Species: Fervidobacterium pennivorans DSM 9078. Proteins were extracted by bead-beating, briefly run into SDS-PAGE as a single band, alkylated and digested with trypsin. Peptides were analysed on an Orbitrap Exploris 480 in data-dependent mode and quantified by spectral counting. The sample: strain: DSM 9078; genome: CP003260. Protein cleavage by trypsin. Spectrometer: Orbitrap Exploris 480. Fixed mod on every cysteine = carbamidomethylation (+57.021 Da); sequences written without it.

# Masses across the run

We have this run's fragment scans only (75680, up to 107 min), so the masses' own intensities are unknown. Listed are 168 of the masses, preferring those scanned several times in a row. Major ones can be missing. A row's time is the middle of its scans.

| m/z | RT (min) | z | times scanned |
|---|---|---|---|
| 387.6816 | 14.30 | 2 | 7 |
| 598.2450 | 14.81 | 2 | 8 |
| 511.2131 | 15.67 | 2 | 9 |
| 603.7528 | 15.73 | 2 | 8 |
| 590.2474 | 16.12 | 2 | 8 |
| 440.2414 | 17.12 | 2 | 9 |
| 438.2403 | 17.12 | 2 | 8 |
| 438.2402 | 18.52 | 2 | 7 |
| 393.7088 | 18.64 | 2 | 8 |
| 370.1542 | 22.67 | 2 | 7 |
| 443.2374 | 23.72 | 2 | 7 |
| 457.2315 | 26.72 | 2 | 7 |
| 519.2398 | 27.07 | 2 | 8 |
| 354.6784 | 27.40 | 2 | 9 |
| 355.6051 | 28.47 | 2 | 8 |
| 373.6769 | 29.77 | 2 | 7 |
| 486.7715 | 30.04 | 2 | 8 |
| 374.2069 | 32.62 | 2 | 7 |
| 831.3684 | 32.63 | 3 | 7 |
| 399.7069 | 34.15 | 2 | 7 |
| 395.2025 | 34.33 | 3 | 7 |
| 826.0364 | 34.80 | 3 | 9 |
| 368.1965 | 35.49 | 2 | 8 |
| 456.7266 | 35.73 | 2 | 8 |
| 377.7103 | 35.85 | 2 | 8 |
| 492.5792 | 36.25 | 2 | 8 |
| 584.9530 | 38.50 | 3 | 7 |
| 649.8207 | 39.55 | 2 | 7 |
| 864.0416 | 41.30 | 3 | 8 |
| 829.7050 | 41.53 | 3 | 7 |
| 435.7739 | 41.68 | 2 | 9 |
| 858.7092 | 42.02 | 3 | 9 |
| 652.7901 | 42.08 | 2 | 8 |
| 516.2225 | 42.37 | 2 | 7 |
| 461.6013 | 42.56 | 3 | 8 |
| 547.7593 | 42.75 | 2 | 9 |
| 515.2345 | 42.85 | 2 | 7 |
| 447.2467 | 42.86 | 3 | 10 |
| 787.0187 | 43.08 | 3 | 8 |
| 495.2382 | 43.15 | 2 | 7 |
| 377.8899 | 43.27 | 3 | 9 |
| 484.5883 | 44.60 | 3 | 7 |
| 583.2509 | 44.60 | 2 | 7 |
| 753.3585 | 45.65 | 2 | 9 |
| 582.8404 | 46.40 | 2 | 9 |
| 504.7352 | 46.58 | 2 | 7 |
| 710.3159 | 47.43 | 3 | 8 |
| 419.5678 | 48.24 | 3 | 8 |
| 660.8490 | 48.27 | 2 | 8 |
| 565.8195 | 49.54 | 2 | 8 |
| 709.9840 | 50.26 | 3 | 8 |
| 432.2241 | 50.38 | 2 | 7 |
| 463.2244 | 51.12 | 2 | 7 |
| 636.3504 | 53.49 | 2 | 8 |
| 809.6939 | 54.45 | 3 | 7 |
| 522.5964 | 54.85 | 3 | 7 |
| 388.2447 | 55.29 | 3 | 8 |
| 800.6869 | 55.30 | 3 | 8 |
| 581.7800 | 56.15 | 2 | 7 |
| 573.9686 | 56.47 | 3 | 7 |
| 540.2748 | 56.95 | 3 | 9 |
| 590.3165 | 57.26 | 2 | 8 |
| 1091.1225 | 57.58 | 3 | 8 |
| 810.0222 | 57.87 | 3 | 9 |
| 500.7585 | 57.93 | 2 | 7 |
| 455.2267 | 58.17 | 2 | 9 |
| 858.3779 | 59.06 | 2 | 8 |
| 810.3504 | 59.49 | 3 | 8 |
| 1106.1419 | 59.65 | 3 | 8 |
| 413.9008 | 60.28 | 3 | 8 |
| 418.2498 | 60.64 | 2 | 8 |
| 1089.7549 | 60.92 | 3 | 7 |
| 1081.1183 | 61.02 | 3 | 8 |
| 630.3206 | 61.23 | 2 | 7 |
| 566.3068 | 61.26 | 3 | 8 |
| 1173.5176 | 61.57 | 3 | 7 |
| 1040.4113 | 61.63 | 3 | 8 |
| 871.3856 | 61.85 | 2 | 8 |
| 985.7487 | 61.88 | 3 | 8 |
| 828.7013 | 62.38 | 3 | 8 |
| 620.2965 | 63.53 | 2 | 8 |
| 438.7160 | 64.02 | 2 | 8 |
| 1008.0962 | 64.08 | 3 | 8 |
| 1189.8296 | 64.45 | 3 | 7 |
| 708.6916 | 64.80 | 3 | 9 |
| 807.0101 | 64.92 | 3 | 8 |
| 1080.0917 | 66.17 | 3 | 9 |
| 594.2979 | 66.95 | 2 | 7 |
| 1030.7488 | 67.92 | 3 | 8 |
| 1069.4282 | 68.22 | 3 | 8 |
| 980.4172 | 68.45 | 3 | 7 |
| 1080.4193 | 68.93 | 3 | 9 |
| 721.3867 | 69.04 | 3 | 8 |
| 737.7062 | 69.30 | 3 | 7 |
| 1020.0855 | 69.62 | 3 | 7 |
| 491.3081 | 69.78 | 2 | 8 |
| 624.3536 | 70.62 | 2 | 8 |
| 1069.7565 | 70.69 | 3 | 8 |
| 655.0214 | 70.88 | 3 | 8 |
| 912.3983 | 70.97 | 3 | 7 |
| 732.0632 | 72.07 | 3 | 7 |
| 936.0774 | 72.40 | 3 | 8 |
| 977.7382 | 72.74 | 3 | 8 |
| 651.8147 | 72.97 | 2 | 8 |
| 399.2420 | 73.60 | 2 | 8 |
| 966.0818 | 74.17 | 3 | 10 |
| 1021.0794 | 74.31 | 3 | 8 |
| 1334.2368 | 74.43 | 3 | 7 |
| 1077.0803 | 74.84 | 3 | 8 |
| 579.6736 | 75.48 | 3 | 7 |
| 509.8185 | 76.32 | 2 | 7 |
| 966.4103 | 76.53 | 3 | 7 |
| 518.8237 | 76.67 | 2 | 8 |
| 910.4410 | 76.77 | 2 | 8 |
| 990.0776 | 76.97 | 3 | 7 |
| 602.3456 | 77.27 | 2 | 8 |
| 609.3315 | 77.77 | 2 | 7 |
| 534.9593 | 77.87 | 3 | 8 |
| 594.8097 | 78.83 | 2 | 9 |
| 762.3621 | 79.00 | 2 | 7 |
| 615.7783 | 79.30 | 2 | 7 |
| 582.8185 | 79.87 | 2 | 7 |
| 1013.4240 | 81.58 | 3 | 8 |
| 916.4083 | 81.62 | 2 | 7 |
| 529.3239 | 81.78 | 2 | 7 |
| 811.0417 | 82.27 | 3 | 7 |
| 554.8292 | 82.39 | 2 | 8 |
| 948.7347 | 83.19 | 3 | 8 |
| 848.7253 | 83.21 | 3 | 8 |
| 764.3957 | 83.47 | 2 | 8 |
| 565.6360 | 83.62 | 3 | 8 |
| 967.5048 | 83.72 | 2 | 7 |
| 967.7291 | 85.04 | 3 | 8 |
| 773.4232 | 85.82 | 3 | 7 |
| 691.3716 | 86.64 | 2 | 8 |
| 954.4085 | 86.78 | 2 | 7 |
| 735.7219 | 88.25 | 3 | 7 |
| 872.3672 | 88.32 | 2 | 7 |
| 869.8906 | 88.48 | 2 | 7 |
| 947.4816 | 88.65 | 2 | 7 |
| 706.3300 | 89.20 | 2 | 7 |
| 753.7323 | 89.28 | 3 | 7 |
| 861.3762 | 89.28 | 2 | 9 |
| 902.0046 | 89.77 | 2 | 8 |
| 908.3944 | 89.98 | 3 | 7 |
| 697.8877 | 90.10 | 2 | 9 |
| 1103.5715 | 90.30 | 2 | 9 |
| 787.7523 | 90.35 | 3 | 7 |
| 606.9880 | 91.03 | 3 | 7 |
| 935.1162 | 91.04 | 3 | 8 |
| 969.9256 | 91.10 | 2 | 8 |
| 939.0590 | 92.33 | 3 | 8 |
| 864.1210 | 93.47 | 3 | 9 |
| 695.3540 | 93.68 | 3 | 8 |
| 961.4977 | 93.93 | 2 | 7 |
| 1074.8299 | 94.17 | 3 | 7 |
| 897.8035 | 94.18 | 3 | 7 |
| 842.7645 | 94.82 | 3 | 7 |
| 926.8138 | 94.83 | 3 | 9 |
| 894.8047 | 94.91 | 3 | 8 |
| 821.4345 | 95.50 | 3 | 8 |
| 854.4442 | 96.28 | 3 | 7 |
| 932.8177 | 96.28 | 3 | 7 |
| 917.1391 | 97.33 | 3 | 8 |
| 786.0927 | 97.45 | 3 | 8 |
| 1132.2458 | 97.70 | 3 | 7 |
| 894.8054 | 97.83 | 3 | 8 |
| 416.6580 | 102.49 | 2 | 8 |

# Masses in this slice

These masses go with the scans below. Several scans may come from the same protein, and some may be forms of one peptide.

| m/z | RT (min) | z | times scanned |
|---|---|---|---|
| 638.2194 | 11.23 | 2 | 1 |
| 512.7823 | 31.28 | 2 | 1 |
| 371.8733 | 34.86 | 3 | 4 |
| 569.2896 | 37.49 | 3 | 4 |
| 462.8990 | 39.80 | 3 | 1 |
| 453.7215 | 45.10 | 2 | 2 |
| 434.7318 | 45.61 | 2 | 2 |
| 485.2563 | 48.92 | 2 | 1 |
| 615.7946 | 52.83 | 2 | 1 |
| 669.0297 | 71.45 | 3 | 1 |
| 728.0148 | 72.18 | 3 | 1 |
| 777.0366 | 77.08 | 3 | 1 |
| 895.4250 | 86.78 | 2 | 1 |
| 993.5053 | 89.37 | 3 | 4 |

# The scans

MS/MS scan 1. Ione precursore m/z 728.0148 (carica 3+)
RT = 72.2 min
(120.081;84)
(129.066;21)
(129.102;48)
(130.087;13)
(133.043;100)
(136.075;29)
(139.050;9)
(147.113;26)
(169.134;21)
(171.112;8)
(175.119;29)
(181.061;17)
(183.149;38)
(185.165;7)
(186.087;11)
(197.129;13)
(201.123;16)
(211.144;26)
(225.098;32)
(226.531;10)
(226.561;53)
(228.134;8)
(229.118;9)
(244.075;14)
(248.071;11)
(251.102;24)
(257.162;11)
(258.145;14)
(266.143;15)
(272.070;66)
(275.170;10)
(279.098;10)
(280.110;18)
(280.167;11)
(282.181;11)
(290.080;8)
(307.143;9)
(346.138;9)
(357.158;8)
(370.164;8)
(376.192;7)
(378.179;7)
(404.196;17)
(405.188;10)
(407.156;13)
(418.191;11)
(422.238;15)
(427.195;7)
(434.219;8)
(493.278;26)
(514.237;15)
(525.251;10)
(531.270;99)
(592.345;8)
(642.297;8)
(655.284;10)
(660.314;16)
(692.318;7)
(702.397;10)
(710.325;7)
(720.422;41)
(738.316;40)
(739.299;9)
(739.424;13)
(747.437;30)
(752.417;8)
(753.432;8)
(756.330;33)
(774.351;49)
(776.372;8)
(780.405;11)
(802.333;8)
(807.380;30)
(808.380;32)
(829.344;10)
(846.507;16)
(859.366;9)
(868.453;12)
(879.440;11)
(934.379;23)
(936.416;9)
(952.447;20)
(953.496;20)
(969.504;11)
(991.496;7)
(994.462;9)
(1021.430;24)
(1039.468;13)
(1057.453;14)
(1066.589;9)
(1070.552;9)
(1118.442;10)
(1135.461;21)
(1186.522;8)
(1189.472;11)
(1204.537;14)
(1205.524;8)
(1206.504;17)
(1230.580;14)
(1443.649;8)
Fragment assignments: {"y1 +K": 147.11, "y2 +Q": 275.17, "y3 +F": 422.24, "y4 +A": 493.28, "y5 +V": 592.35, "y7 +EF": 868.45, "y8 +T": 969.50, "y9 +T": 1070.55, "y10 +C": 1230.58, "b2 +SH": 225.10, "b6": 655.28, "b7 +T": 756.33, "b8++ +P": 427.20, "b9 +V": 952.45, "y1-H2O": 129.10, "y1-NH3": 130.09, "y2-H2O": 257.16, "y2-NH3": 258.15, "b7-H2O": 738.32, "b8-H2O++": 418.19, "int(PVC)": 357.16, "Imm-F": 120.08, "Imm-C(cam)": 133.04}
Rank 1: SHPADFTPVCTTEFVAFQK, high
From: Peroxiredoxin (Ferpe_1805, H9UEB5)

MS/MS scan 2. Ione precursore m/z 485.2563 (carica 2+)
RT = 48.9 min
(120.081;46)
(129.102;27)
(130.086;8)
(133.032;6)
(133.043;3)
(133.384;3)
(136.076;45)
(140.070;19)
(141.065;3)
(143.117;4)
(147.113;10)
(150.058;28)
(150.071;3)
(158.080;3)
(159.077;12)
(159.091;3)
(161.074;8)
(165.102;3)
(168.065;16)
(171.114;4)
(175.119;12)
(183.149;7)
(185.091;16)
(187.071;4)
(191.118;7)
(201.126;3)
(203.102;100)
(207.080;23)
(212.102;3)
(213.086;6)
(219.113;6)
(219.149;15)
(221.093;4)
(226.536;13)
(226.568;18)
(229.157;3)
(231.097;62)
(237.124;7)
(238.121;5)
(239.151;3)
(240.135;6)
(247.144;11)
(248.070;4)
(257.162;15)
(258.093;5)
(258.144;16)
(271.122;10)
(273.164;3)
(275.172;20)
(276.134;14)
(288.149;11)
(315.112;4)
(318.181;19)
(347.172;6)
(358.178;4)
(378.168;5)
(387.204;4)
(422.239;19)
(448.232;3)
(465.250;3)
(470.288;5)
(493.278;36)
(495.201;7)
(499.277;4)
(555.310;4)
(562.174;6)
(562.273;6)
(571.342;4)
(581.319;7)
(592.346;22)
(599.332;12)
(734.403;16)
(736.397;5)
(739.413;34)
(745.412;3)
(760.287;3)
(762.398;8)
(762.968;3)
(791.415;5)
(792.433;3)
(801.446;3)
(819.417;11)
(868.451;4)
Against scan 1, the neutral mass is about 1212.52 Da lighter. The peaks in common include scan 1's y1, y2, y3, y4, y5 and y7.
Fragment assignments: {"y1 +K": 147.11, "y2 +Q": 275.17, "y3 +F": 422.24, "y4 +A": 493.28, "y4++": 247.14, "y5 +V": 592.35, "y6 +F": 739.41, "y7 +E": 868.45, "b2 +TE": 231.10, "b3 +F": 378.17, "y1-H2O": 129.10, "y1-NH3": 130.09, "y2-H2O": 257.16, "y2-NH3": 258.14, "b2-H2O": 213.09, "a2": 203.10, "int(VA-CO)": 143.12, "int(VA)": 171.11, "int(AF-CO)": 191.12, "int(AF)": 219.11, "int(FQ)": 276.13, "int(FVA)": 318.18, "int(AFQ)": 347.17, "int(FVAF)": 465.25, "Imm-F": 120.08}
Rank 1: TEFVAFQK, high
From: Peroxiredoxin (Ferpe_1805, H9UEB5)

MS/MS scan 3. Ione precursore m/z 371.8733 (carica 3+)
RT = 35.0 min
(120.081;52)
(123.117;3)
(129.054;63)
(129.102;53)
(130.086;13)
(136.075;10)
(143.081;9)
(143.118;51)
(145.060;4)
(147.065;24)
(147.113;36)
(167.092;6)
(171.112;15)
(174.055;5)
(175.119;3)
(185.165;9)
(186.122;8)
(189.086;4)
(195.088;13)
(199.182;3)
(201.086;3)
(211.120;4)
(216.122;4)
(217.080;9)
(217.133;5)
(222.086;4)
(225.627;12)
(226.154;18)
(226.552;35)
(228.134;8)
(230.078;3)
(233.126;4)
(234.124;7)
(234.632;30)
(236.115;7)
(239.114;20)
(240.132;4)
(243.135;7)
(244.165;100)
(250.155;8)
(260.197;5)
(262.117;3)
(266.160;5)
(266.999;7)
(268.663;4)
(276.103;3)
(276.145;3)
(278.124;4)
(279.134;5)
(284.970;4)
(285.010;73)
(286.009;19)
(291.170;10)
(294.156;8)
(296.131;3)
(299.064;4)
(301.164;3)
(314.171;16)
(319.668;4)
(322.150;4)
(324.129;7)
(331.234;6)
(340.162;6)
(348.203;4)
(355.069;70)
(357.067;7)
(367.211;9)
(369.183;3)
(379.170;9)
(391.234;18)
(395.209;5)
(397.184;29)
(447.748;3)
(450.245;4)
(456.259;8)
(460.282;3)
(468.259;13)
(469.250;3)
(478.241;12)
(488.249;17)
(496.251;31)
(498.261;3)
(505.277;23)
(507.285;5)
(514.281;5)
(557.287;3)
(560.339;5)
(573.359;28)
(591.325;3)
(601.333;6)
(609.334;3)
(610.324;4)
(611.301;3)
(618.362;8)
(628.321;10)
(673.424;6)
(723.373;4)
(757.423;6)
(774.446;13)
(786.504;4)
Fragment assignments: {"y1 +K": 147.11, "y2 +P": 244.17, "y3 +F": 391.23, "y4 +N": 505.28, "y5 +I": 618.36, "y7 +GV": 774.45, "y8++ +H": 456.26, "b3 +TTH": 340.16, "b4 +G": 397.18, "b5 +V": 496.25, "b6 +I": 609.33, "b7 +N": 723.37, "y1-H2O": 129.10, "y1-NH3": 130.09, "y2-H2O": 226.15, "y4-NH3": 488.25, "y5-NH3": 601.33, "y7-NH3": 757.42, "y8-NH3++": 447.75, "b3-H2O": 322.15, "b4-H2O": 379.17, "b5-H2O": 478.24, "b6-H2O": 591.33, "a5": 468.26, "int(HGV)": 294.16, "Imm-F": 120.08}
Rank 1: TTHGVINFPK, high
From: Peroxiredoxin (Ferpe_1805, H9UEB5)

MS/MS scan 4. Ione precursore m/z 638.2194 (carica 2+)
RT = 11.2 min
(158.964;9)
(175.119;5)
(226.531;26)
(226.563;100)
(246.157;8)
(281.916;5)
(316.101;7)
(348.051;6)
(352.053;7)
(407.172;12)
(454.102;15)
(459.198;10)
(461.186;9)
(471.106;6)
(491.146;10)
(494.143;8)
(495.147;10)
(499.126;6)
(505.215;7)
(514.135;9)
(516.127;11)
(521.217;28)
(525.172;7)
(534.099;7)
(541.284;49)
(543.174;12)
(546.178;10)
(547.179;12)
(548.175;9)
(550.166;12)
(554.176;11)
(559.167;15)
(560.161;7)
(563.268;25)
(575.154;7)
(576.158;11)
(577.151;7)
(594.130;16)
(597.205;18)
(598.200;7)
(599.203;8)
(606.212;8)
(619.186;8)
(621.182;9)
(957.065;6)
Fragment assignments: none made
Rank 1: unassigned

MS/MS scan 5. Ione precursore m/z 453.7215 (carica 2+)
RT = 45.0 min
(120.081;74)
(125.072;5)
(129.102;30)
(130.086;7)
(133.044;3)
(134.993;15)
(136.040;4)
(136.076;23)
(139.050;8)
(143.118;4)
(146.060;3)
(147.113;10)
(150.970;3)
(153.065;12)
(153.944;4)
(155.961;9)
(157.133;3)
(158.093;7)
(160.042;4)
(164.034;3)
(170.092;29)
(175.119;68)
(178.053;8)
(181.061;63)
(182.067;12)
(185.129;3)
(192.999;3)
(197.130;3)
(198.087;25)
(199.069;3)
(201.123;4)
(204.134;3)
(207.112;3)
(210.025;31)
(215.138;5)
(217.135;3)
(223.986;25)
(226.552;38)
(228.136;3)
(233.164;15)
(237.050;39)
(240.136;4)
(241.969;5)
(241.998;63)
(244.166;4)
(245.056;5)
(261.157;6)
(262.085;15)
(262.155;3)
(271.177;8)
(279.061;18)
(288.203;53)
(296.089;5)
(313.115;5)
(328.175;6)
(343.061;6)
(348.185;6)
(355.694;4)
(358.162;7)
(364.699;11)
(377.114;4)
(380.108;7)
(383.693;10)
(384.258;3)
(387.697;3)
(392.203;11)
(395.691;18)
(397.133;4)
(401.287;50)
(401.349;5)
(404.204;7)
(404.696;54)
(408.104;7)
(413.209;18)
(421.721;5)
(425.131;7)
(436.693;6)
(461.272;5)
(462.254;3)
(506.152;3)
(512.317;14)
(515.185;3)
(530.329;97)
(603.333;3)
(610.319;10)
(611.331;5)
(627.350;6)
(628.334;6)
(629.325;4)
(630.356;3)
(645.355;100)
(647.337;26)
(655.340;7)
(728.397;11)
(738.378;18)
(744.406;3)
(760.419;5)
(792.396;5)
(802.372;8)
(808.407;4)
Fragment assignments: {"y1 +R": 175.12, "y2 +L": 288.20, "y3 +I": 401.29, "y4 +E": 530.33, "y5 +D": 645.36, "y6 +M(+15.99)": 792.40, "b2 +NM(+15.99)": 262.09, "b3 +D": 377.11, "b4 +E": 506.15, "y1-NH3": 158.09, "y2-NH3": 271.18, "y3-NH3": 384.26, "y4-H2O": 512.32, "y5-H2O": 627.35, "y5-NH3": 628.33, "y6-CH4SO": 728.40, "y6-H2O++": 387.70, "b2-CH4SO": 198.09, "b2-NH3": 245.06, "b3-CH4SO": 313.12, "p-CH4SO++": 421.72, "int(DEI)": 358.16}
Rank 1: NM(+15.99)DEILR, high
From: Peroxiredoxin (Ferpe_1805, H9UEB5)

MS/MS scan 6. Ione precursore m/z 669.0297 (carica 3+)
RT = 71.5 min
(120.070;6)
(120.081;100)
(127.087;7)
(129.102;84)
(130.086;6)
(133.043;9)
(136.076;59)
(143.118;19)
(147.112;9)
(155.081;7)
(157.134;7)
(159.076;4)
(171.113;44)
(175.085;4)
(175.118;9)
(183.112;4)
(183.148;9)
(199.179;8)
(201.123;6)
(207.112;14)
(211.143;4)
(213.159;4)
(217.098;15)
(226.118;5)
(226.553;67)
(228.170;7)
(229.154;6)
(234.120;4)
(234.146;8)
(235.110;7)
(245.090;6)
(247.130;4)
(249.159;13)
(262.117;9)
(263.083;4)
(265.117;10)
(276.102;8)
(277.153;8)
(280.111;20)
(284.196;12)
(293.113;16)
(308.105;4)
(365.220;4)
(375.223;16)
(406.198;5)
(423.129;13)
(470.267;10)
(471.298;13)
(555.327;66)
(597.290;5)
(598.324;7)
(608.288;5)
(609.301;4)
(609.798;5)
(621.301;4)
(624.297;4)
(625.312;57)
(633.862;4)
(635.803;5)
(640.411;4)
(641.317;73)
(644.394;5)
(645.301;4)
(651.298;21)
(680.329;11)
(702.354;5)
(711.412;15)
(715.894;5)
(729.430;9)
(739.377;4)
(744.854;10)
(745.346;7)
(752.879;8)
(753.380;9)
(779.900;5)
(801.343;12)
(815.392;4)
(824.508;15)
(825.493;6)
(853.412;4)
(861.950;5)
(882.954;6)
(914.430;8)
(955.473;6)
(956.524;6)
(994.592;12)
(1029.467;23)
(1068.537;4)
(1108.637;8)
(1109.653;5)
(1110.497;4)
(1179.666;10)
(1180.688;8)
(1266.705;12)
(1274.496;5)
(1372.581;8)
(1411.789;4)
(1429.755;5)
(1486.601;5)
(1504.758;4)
Fragment assignments: {"y1 +K": 147.11, "y2 +S": 234.15, "y4 +HV": 470.27, "y5 +Q": 598.32, "y6 +L": 711.41, "y7 +L": 824.51, "y9 +GL": 994.59, "y10 +N": 1108.64, "y11 +A": 1179.67, "y12 +S": 1266.71, "y12++": 633.86, "y13 +Y": 1429.76, "y14++ +E": 779.90, "b2 +VA": 171.11, "b3 +I": 284.20, "b6 +YEY": 739.38, "y1-H2O": 129.10, "y1-NH3": 130.09, "y13-H2O": 1411.79, "a2": 143.12, "Imm-Y": 136.08}
Rank 1: VAIYEYSANGLLLQHVSK, high
From: Uncharacterized protein (Ferpe_1531, H9UDK6)

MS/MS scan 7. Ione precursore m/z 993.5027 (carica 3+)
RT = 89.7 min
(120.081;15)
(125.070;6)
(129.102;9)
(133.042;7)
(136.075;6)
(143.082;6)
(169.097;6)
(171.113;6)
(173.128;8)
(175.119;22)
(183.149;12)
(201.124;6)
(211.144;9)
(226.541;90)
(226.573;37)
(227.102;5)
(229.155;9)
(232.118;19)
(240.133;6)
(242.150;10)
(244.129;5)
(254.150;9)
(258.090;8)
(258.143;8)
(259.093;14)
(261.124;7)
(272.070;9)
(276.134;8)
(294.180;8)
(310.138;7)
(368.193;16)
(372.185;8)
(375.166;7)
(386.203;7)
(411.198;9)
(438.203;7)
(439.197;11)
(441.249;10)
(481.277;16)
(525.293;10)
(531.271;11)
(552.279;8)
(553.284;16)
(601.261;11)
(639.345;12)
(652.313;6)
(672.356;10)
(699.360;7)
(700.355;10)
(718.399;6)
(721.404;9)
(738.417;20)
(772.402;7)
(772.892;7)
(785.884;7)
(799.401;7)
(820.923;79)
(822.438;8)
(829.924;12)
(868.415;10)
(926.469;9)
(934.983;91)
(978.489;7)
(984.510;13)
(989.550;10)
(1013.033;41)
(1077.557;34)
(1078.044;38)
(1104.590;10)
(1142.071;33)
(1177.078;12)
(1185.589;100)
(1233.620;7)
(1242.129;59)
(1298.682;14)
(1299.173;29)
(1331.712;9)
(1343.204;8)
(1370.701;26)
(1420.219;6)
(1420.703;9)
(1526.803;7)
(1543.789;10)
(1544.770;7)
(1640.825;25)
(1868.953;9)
Fragment assignments: none made
Rank 1: unknown

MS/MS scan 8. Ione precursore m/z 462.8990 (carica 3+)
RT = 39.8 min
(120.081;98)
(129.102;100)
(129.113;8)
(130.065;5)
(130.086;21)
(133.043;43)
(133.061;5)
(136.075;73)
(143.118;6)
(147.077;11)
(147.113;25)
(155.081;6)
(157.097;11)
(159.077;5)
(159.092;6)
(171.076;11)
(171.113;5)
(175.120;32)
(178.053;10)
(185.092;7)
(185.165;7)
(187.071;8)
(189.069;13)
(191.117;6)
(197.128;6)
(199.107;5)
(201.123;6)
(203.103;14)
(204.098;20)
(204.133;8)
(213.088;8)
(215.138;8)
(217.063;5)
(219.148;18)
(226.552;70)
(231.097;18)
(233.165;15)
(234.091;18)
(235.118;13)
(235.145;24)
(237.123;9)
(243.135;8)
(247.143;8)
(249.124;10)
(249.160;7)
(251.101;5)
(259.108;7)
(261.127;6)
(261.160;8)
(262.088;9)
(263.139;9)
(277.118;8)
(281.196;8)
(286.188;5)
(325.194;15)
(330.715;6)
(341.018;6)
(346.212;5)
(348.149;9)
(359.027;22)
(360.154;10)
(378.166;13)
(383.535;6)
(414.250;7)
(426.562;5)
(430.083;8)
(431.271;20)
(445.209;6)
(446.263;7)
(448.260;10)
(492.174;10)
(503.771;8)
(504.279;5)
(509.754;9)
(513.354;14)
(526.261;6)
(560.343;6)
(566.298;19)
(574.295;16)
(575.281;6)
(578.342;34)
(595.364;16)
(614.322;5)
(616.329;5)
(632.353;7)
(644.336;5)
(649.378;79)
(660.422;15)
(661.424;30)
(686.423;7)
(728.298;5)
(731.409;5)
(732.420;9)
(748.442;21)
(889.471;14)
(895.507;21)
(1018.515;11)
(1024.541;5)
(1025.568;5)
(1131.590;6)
Fragment assignments: {"y1 +R": 175.12, "y3 +QK": 431.27, "y4 +F": 578.34, "y5 +A": 649.38, "y5++": 325.19, "y6 +V": 748.44, "y7 +F": 895.51, "y7++": 448.26, "y8 +E": 1024.54, "b2 +CT": 262.09, "b4 +TE": 492.17, "y2-NH3": 286.19, "y3-NH3": 414.25, "y5-NH3": 632.35, "y6-NH3": 731.41, "y8-H2O++": 503.77, "a1": 133.04, "a2": 234.09, "int(TEF-H2O)": 360.15, "int(TEF)": 378.17, "Imm-F": 120.08, "Imm-R": 129.11}
Rank 1: CTTEFVAFQKR, high
From: Peroxiredoxin (Ferpe_1805, H9UEB5)

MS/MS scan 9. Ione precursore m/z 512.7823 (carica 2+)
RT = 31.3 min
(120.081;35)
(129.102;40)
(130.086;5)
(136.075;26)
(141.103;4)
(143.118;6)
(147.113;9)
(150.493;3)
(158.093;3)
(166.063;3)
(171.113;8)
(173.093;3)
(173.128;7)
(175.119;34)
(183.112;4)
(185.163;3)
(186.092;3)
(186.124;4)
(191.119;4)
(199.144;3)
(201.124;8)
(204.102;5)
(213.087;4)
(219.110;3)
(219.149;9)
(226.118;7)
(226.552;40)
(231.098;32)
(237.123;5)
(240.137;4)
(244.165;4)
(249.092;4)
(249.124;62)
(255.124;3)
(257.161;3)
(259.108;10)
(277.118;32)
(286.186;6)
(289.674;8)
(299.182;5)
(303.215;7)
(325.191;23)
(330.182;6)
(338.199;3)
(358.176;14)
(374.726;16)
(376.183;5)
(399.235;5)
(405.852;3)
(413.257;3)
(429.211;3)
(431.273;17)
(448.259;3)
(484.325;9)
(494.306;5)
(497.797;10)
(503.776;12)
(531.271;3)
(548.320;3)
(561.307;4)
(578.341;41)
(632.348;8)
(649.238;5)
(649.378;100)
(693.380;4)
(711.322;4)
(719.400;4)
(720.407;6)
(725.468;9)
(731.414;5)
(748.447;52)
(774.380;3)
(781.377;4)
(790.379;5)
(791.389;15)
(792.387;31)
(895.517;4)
Relative to scan 8, this peptide measures about 362.13 Da lighter. The peaks in common include that scan's y1, y3, y4, y5, y5++, y6, y7 and y7++.
Fragment assignments: {"y1 +R": 175.12, "y2 +K": 303.22, "y3 +Q": 431.27, "y4 +F": 578.34, "y4++": 289.67, "y5 +A": 649.38, "y5++": 325.19, "y6 +V": 748.45, "y6++": 374.73, "y7 +F": 895.52, "y7++": 448.26, "b2 +EF": 277.12, "b3 +V": 376.18, "y1-NH3": 158.09, "y2-NH3": 286.19, "y4-NH3": 561.31, "y5-NH3": 632.35, "y6-NH3": 731.41, "b2-H2O": 259.11, "b3-H2O": 358.18, "b4-H2O": 429.21, "a2": 249.12, "p-H2O++": 503.78, "int(VA-CO)": 143.12, "int(VA)": 171.11, "int(QK)": 257.16, "Imm-F": 120.08}
Rank 1: EFVAFQKR, high
From: Peroxiredoxin (Ferpe_1805, H9UEB5)

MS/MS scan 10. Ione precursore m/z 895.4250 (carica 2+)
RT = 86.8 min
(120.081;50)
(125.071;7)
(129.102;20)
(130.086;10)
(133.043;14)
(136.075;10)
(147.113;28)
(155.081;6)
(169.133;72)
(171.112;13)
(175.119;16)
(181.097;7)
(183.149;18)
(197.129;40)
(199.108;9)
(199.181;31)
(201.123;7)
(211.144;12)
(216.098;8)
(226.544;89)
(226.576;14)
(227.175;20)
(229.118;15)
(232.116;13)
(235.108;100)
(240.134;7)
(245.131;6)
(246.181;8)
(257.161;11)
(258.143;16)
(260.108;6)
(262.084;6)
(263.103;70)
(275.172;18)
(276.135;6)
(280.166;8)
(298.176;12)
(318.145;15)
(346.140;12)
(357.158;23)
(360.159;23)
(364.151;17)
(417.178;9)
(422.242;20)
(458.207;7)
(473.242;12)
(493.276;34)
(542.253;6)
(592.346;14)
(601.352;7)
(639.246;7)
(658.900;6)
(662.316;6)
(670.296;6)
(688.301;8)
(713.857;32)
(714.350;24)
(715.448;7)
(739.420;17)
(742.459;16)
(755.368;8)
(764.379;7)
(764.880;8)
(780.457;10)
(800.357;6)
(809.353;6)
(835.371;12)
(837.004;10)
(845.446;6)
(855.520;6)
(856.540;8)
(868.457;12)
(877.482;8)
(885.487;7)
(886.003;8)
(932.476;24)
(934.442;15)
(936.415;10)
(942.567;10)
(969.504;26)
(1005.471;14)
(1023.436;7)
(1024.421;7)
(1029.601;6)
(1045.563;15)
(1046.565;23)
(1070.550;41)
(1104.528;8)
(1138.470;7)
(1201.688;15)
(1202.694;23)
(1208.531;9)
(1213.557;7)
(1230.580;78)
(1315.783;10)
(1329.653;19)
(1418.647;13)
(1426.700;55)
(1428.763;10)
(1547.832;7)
Compared with scan 1, this peptide measures about 392.19 Da lighter. Shared peaks include that scan's y2, y3, y4, y5, y7, y8, y9 and y10. Shifted by that mass: that scan's b6 to 263.10 (b2 here), b7 to 364.15 (b3 here).
Fragment assignments: {"y1 +K": 147.11, "y2 +Q": 275.17, "y3 +F": 422.24, "y4 +A": 493.28, "y5 +V": 592.35, "y6 +F": 739.42, "y7 +E": 868.46, "y8 +T": 969.50, "y9 +T": 1070.55, "y10 +C": 1230.58, "y11 +V": 1329.65, "y12 +P": 1426.70, "y12++": 713.86, "y13++ +T": 764.38, "b2 +DF": 263.10, "b3 +T": 364.15, "y1-H2O": 129.10, "y1-NH3": 130.09, "y2-H2O": 257.16, "y2-NH3": 258.14, "y10-NH3": 1213.56, "y13-H2O++": 755.37, "b3-H2O": 346.14, "a2": 235.11, "int(PV-CO)": 169.13, "int(VA)": 171.11, "int(TP-H2O)": 181.10, "int(PV)": 197.13, "int(TP)": 199.11, "int(VC)": 260.11, "int(CT)": 262.08, "int(FQ)": 276.14, "int(TPV-H2O)": 280.17, "int(TPV)": 298.18, "int(PVC)": 357.16, "int(TPVC)": 458.21, "int(PVCTTE)": 688.30, "Imm-F": 120.08, "Imm-C(cam)": 133.04, "y13++ M+1": 764.88}
Rank 1: DFTPVCTTEFVAFQK, high
From: Peroxiredoxin (Ferpe_1805, H9UEB5)

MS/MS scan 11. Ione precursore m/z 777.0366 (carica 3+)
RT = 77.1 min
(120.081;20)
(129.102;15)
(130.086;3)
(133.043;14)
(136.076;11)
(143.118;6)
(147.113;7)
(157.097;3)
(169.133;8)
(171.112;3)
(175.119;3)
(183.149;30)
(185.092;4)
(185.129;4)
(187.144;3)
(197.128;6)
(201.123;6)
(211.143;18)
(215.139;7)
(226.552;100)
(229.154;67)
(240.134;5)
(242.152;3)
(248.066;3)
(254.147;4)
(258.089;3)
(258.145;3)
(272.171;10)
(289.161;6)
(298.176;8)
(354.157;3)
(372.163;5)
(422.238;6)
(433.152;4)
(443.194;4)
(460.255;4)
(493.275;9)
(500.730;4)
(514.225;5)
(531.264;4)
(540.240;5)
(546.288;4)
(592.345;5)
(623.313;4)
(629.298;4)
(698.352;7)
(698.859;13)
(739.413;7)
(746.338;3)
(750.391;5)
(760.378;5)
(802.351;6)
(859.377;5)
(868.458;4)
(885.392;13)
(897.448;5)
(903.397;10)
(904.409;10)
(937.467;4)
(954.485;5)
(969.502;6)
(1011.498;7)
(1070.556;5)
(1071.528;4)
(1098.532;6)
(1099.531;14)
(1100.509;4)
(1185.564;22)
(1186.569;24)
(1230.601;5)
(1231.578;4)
Against scan 1, this peptide measures about 147.07 Da heavier. Shared peaks include scan 1's y1, y3, y4, y5, y7, y8 and y9. Moved by the same mass, divided by the ion's charge: that scan's b2 to 372.16 (b3 here), b6 to 802.35 (b7 here), b7 to 903.40 (b8 here), b8++ to 500.73 (b9++ here), b9 to 1099.53 (b10 here).
Fragment assignments: {"y1 +K": 147.11, "y3 +FQ": 422.24, "y4 +A": 493.28, "y5 +V": 592.35, "y6 +F": 739.41, "y7 +E": 868.46, "y8 +T": 969.50, "y9 +T": 1070.56, "b3 +FSH": 372.16, "b7": 802.35, "b8 +T": 903.40, "b9++ +P": 500.73, "b10 +V": 1099.53, "y1-H2O": 129.10, "y1-NH3": 130.09, "y2-NH3": 258.15, "b3-H2O": 354.16, "b8-H2O": 885.39, "b8-H2O++": 443.19, "a10": 1071.53, "int(TPV)": 298.18, "Imm-F": 120.08, "Imm-C(cam)": 133.04}
Rank 1: FSHPADFTPVCTTEFVAFQK, high
From: Peroxiredoxin (Ferpe_1805, H9UEB5)

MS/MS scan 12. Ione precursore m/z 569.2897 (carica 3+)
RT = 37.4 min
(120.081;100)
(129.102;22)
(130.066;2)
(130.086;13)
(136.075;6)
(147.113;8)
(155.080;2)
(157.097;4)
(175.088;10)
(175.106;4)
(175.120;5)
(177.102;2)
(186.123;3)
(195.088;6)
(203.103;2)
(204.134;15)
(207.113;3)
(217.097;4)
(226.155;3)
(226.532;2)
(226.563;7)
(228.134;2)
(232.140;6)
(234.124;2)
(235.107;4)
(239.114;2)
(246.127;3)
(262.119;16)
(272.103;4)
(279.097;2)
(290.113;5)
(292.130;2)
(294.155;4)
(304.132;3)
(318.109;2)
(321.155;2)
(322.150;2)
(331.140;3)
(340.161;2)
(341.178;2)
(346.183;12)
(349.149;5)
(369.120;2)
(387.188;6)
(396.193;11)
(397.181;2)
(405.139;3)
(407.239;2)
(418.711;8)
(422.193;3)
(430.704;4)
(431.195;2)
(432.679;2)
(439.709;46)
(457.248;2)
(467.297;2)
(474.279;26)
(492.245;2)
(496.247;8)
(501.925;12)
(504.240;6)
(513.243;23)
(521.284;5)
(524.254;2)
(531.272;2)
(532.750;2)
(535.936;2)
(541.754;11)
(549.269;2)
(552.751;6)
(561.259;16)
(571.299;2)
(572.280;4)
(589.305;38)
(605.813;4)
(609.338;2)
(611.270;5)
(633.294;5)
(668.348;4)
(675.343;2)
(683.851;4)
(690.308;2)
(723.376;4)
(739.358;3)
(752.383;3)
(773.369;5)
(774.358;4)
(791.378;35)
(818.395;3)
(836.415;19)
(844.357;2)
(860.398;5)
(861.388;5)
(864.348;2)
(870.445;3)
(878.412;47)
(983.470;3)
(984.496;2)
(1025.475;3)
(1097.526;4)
Against scan 3, this peptide measures about 592.25 Da heavier. The peaks in common include scan 3's b3, b4, b5, b6, b7 and y1. Moved by the same mass, divided by the ion's charge: scan 3's y2 to 836.42 (y7 here), y4 to 1097.53 (y9 here), y8++ to 752.38 (y13++ here).
Fragment assignments: {"y1 +K": 147.11, "y2 +G": 204.13, "y5 +DYE": 611.27, "y6 +K": 739.36, "y7 +P": 836.42, "y7++": 418.71, "y8++ +F": 492.25, "y9 +N": 1097.53, "y9++": 549.27, "y12++ +GVI": 683.85, "y13++ +H": 752.38, "y13+++": 501.93, "b2 +TT": 203.10, "b3 +H": 340.16, "b4 +G": 397.18, "b5 +V": 496.25, "b6 +I": 609.34, "b7 +N": 723.38, "b8 +F": 870.45, "b11++ +PKD": 605.81, "y1-H2O": 129.10, "y1-NH3": 130.09, "y2-H2O": 186.12, "y7-H2O": 818.40, "y12-NH3++": 675.34, "b3-H2O": 322.15, "a2": 175.11, "int(HGV)": 294.16, "int(HGVI)": 407.24, "int(PKDYEG)": 690.31, "Imm-F": 120.08, "Imm-Y": 136.08}
Rank 1: TTHGVINFPKDYEGK, high
From: Peroxiredoxin (Ferpe_1805, H9UEB5)

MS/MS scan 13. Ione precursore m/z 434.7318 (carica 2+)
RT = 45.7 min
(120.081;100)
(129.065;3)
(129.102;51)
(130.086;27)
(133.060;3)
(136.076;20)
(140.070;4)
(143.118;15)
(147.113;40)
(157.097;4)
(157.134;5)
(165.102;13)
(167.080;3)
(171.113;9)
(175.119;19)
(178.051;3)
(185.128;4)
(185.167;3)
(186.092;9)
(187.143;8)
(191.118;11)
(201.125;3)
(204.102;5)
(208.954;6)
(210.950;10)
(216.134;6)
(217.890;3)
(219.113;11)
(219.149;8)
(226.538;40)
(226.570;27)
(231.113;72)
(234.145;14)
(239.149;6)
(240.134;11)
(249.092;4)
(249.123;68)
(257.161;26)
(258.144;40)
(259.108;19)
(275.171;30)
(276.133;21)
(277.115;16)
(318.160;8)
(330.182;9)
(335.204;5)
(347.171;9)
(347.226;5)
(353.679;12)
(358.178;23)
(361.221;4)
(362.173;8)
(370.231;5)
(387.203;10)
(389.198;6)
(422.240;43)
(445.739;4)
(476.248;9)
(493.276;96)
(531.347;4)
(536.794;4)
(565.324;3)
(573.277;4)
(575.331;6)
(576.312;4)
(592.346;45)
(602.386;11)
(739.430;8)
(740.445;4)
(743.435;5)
Relative to scan 2, the neutral mass is about 101.05 Da lighter. Shared peaks include scan 2's y1, y2, y3, y4 and y5. Moved by the same mass: scan 2's b3 to 277.12 (b2 here).
Fragment assignments: {"y1 +K": 147.11, "y2 +Q": 275.17, "y3 +F": 422.24, "y4 +A": 493.28, "y5 +V": 592.35, "b2 +EF": 277.12, "y1-H2O": 129.10, "y1-NH3": 130.09, "y2-H2O": 257.16, "y2-NH3": 258.14, "y4-NH3": 476.25, "b2-H2O": 259.11, "b3-H2O": 358.18, "a2": 249.12, "int(VA-CO)": 143.12, "int(VA)": 171.11, "int(AF-CO)": 191.12, "int(AF)": 219.11, "int(FQ)": 276.13, "int(AFQ)": 347.17, "Imm-F": 120.08}
Rank 1: EFVAFQK, high
From: Peroxiredoxin (Ferpe_1805, H9UEB5)

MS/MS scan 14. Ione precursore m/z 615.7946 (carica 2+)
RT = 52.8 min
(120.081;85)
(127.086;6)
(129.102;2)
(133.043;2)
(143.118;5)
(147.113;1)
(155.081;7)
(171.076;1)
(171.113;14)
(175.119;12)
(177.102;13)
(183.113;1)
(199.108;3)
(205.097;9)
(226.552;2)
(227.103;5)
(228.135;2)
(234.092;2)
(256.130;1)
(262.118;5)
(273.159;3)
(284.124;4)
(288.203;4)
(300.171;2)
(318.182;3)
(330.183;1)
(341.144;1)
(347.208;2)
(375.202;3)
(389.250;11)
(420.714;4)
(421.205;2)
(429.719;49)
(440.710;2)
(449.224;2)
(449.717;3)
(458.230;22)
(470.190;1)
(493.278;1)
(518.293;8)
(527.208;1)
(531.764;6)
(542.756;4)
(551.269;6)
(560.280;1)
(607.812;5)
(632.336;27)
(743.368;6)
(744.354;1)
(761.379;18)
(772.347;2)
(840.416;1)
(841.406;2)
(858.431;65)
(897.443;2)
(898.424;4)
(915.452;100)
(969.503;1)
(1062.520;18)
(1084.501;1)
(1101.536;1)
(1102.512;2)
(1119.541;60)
Fragment assignments: none made
Rank 1: none found

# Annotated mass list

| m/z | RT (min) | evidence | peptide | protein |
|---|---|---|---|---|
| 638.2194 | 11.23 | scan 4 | unknown | - |
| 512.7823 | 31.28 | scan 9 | EFVAFQKR | Peroxiredoxin (H9UEB5) |
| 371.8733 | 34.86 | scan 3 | TTHGVINFPK | Peroxiredoxin (H9UEB5) |
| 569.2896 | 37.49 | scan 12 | TTHGVINFPKDYEGK | Peroxiredoxin (H9UEB5) |
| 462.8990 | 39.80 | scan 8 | CTTEFVAFQKR | Peroxiredoxin (H9UEB5) |
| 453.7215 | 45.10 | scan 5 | NM(+15.99)DEILR | Peroxiredoxin (H9UEB5) |
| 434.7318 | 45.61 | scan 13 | EFVAFQK | Peroxiredoxin (H9UEB5) |
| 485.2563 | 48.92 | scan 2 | TEFVAFQK | Peroxiredoxin (H9UEB5) |
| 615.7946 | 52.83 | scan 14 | unknown | - |
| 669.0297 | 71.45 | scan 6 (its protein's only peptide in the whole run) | VAIYEYSANGLLLQHVSK | Uncharacterized protein (H9UDK6) (rests on one peptide) |
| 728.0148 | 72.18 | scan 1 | SHPADFTPVCTTEFVAFQK | Peroxiredoxin (H9UEB5) |
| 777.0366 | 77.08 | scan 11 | FSHPADFTPVCTTEFVAFQK | Peroxiredoxin (H9UEB5) |
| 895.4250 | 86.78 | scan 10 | DFTPVCTTEFVAFQK | Peroxiredoxin (H9UEB5) |
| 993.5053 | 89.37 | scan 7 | unknown | - |

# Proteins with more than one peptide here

- Scans 1, 2, 3, 5, 8, 9, 10, 11, 12 and 13: 10 peptides of Peroxiredoxin (Ferpe_1805, H9UEB5). These scans cover residues 17-31, 36-56 and 146-152 of its 212 residues.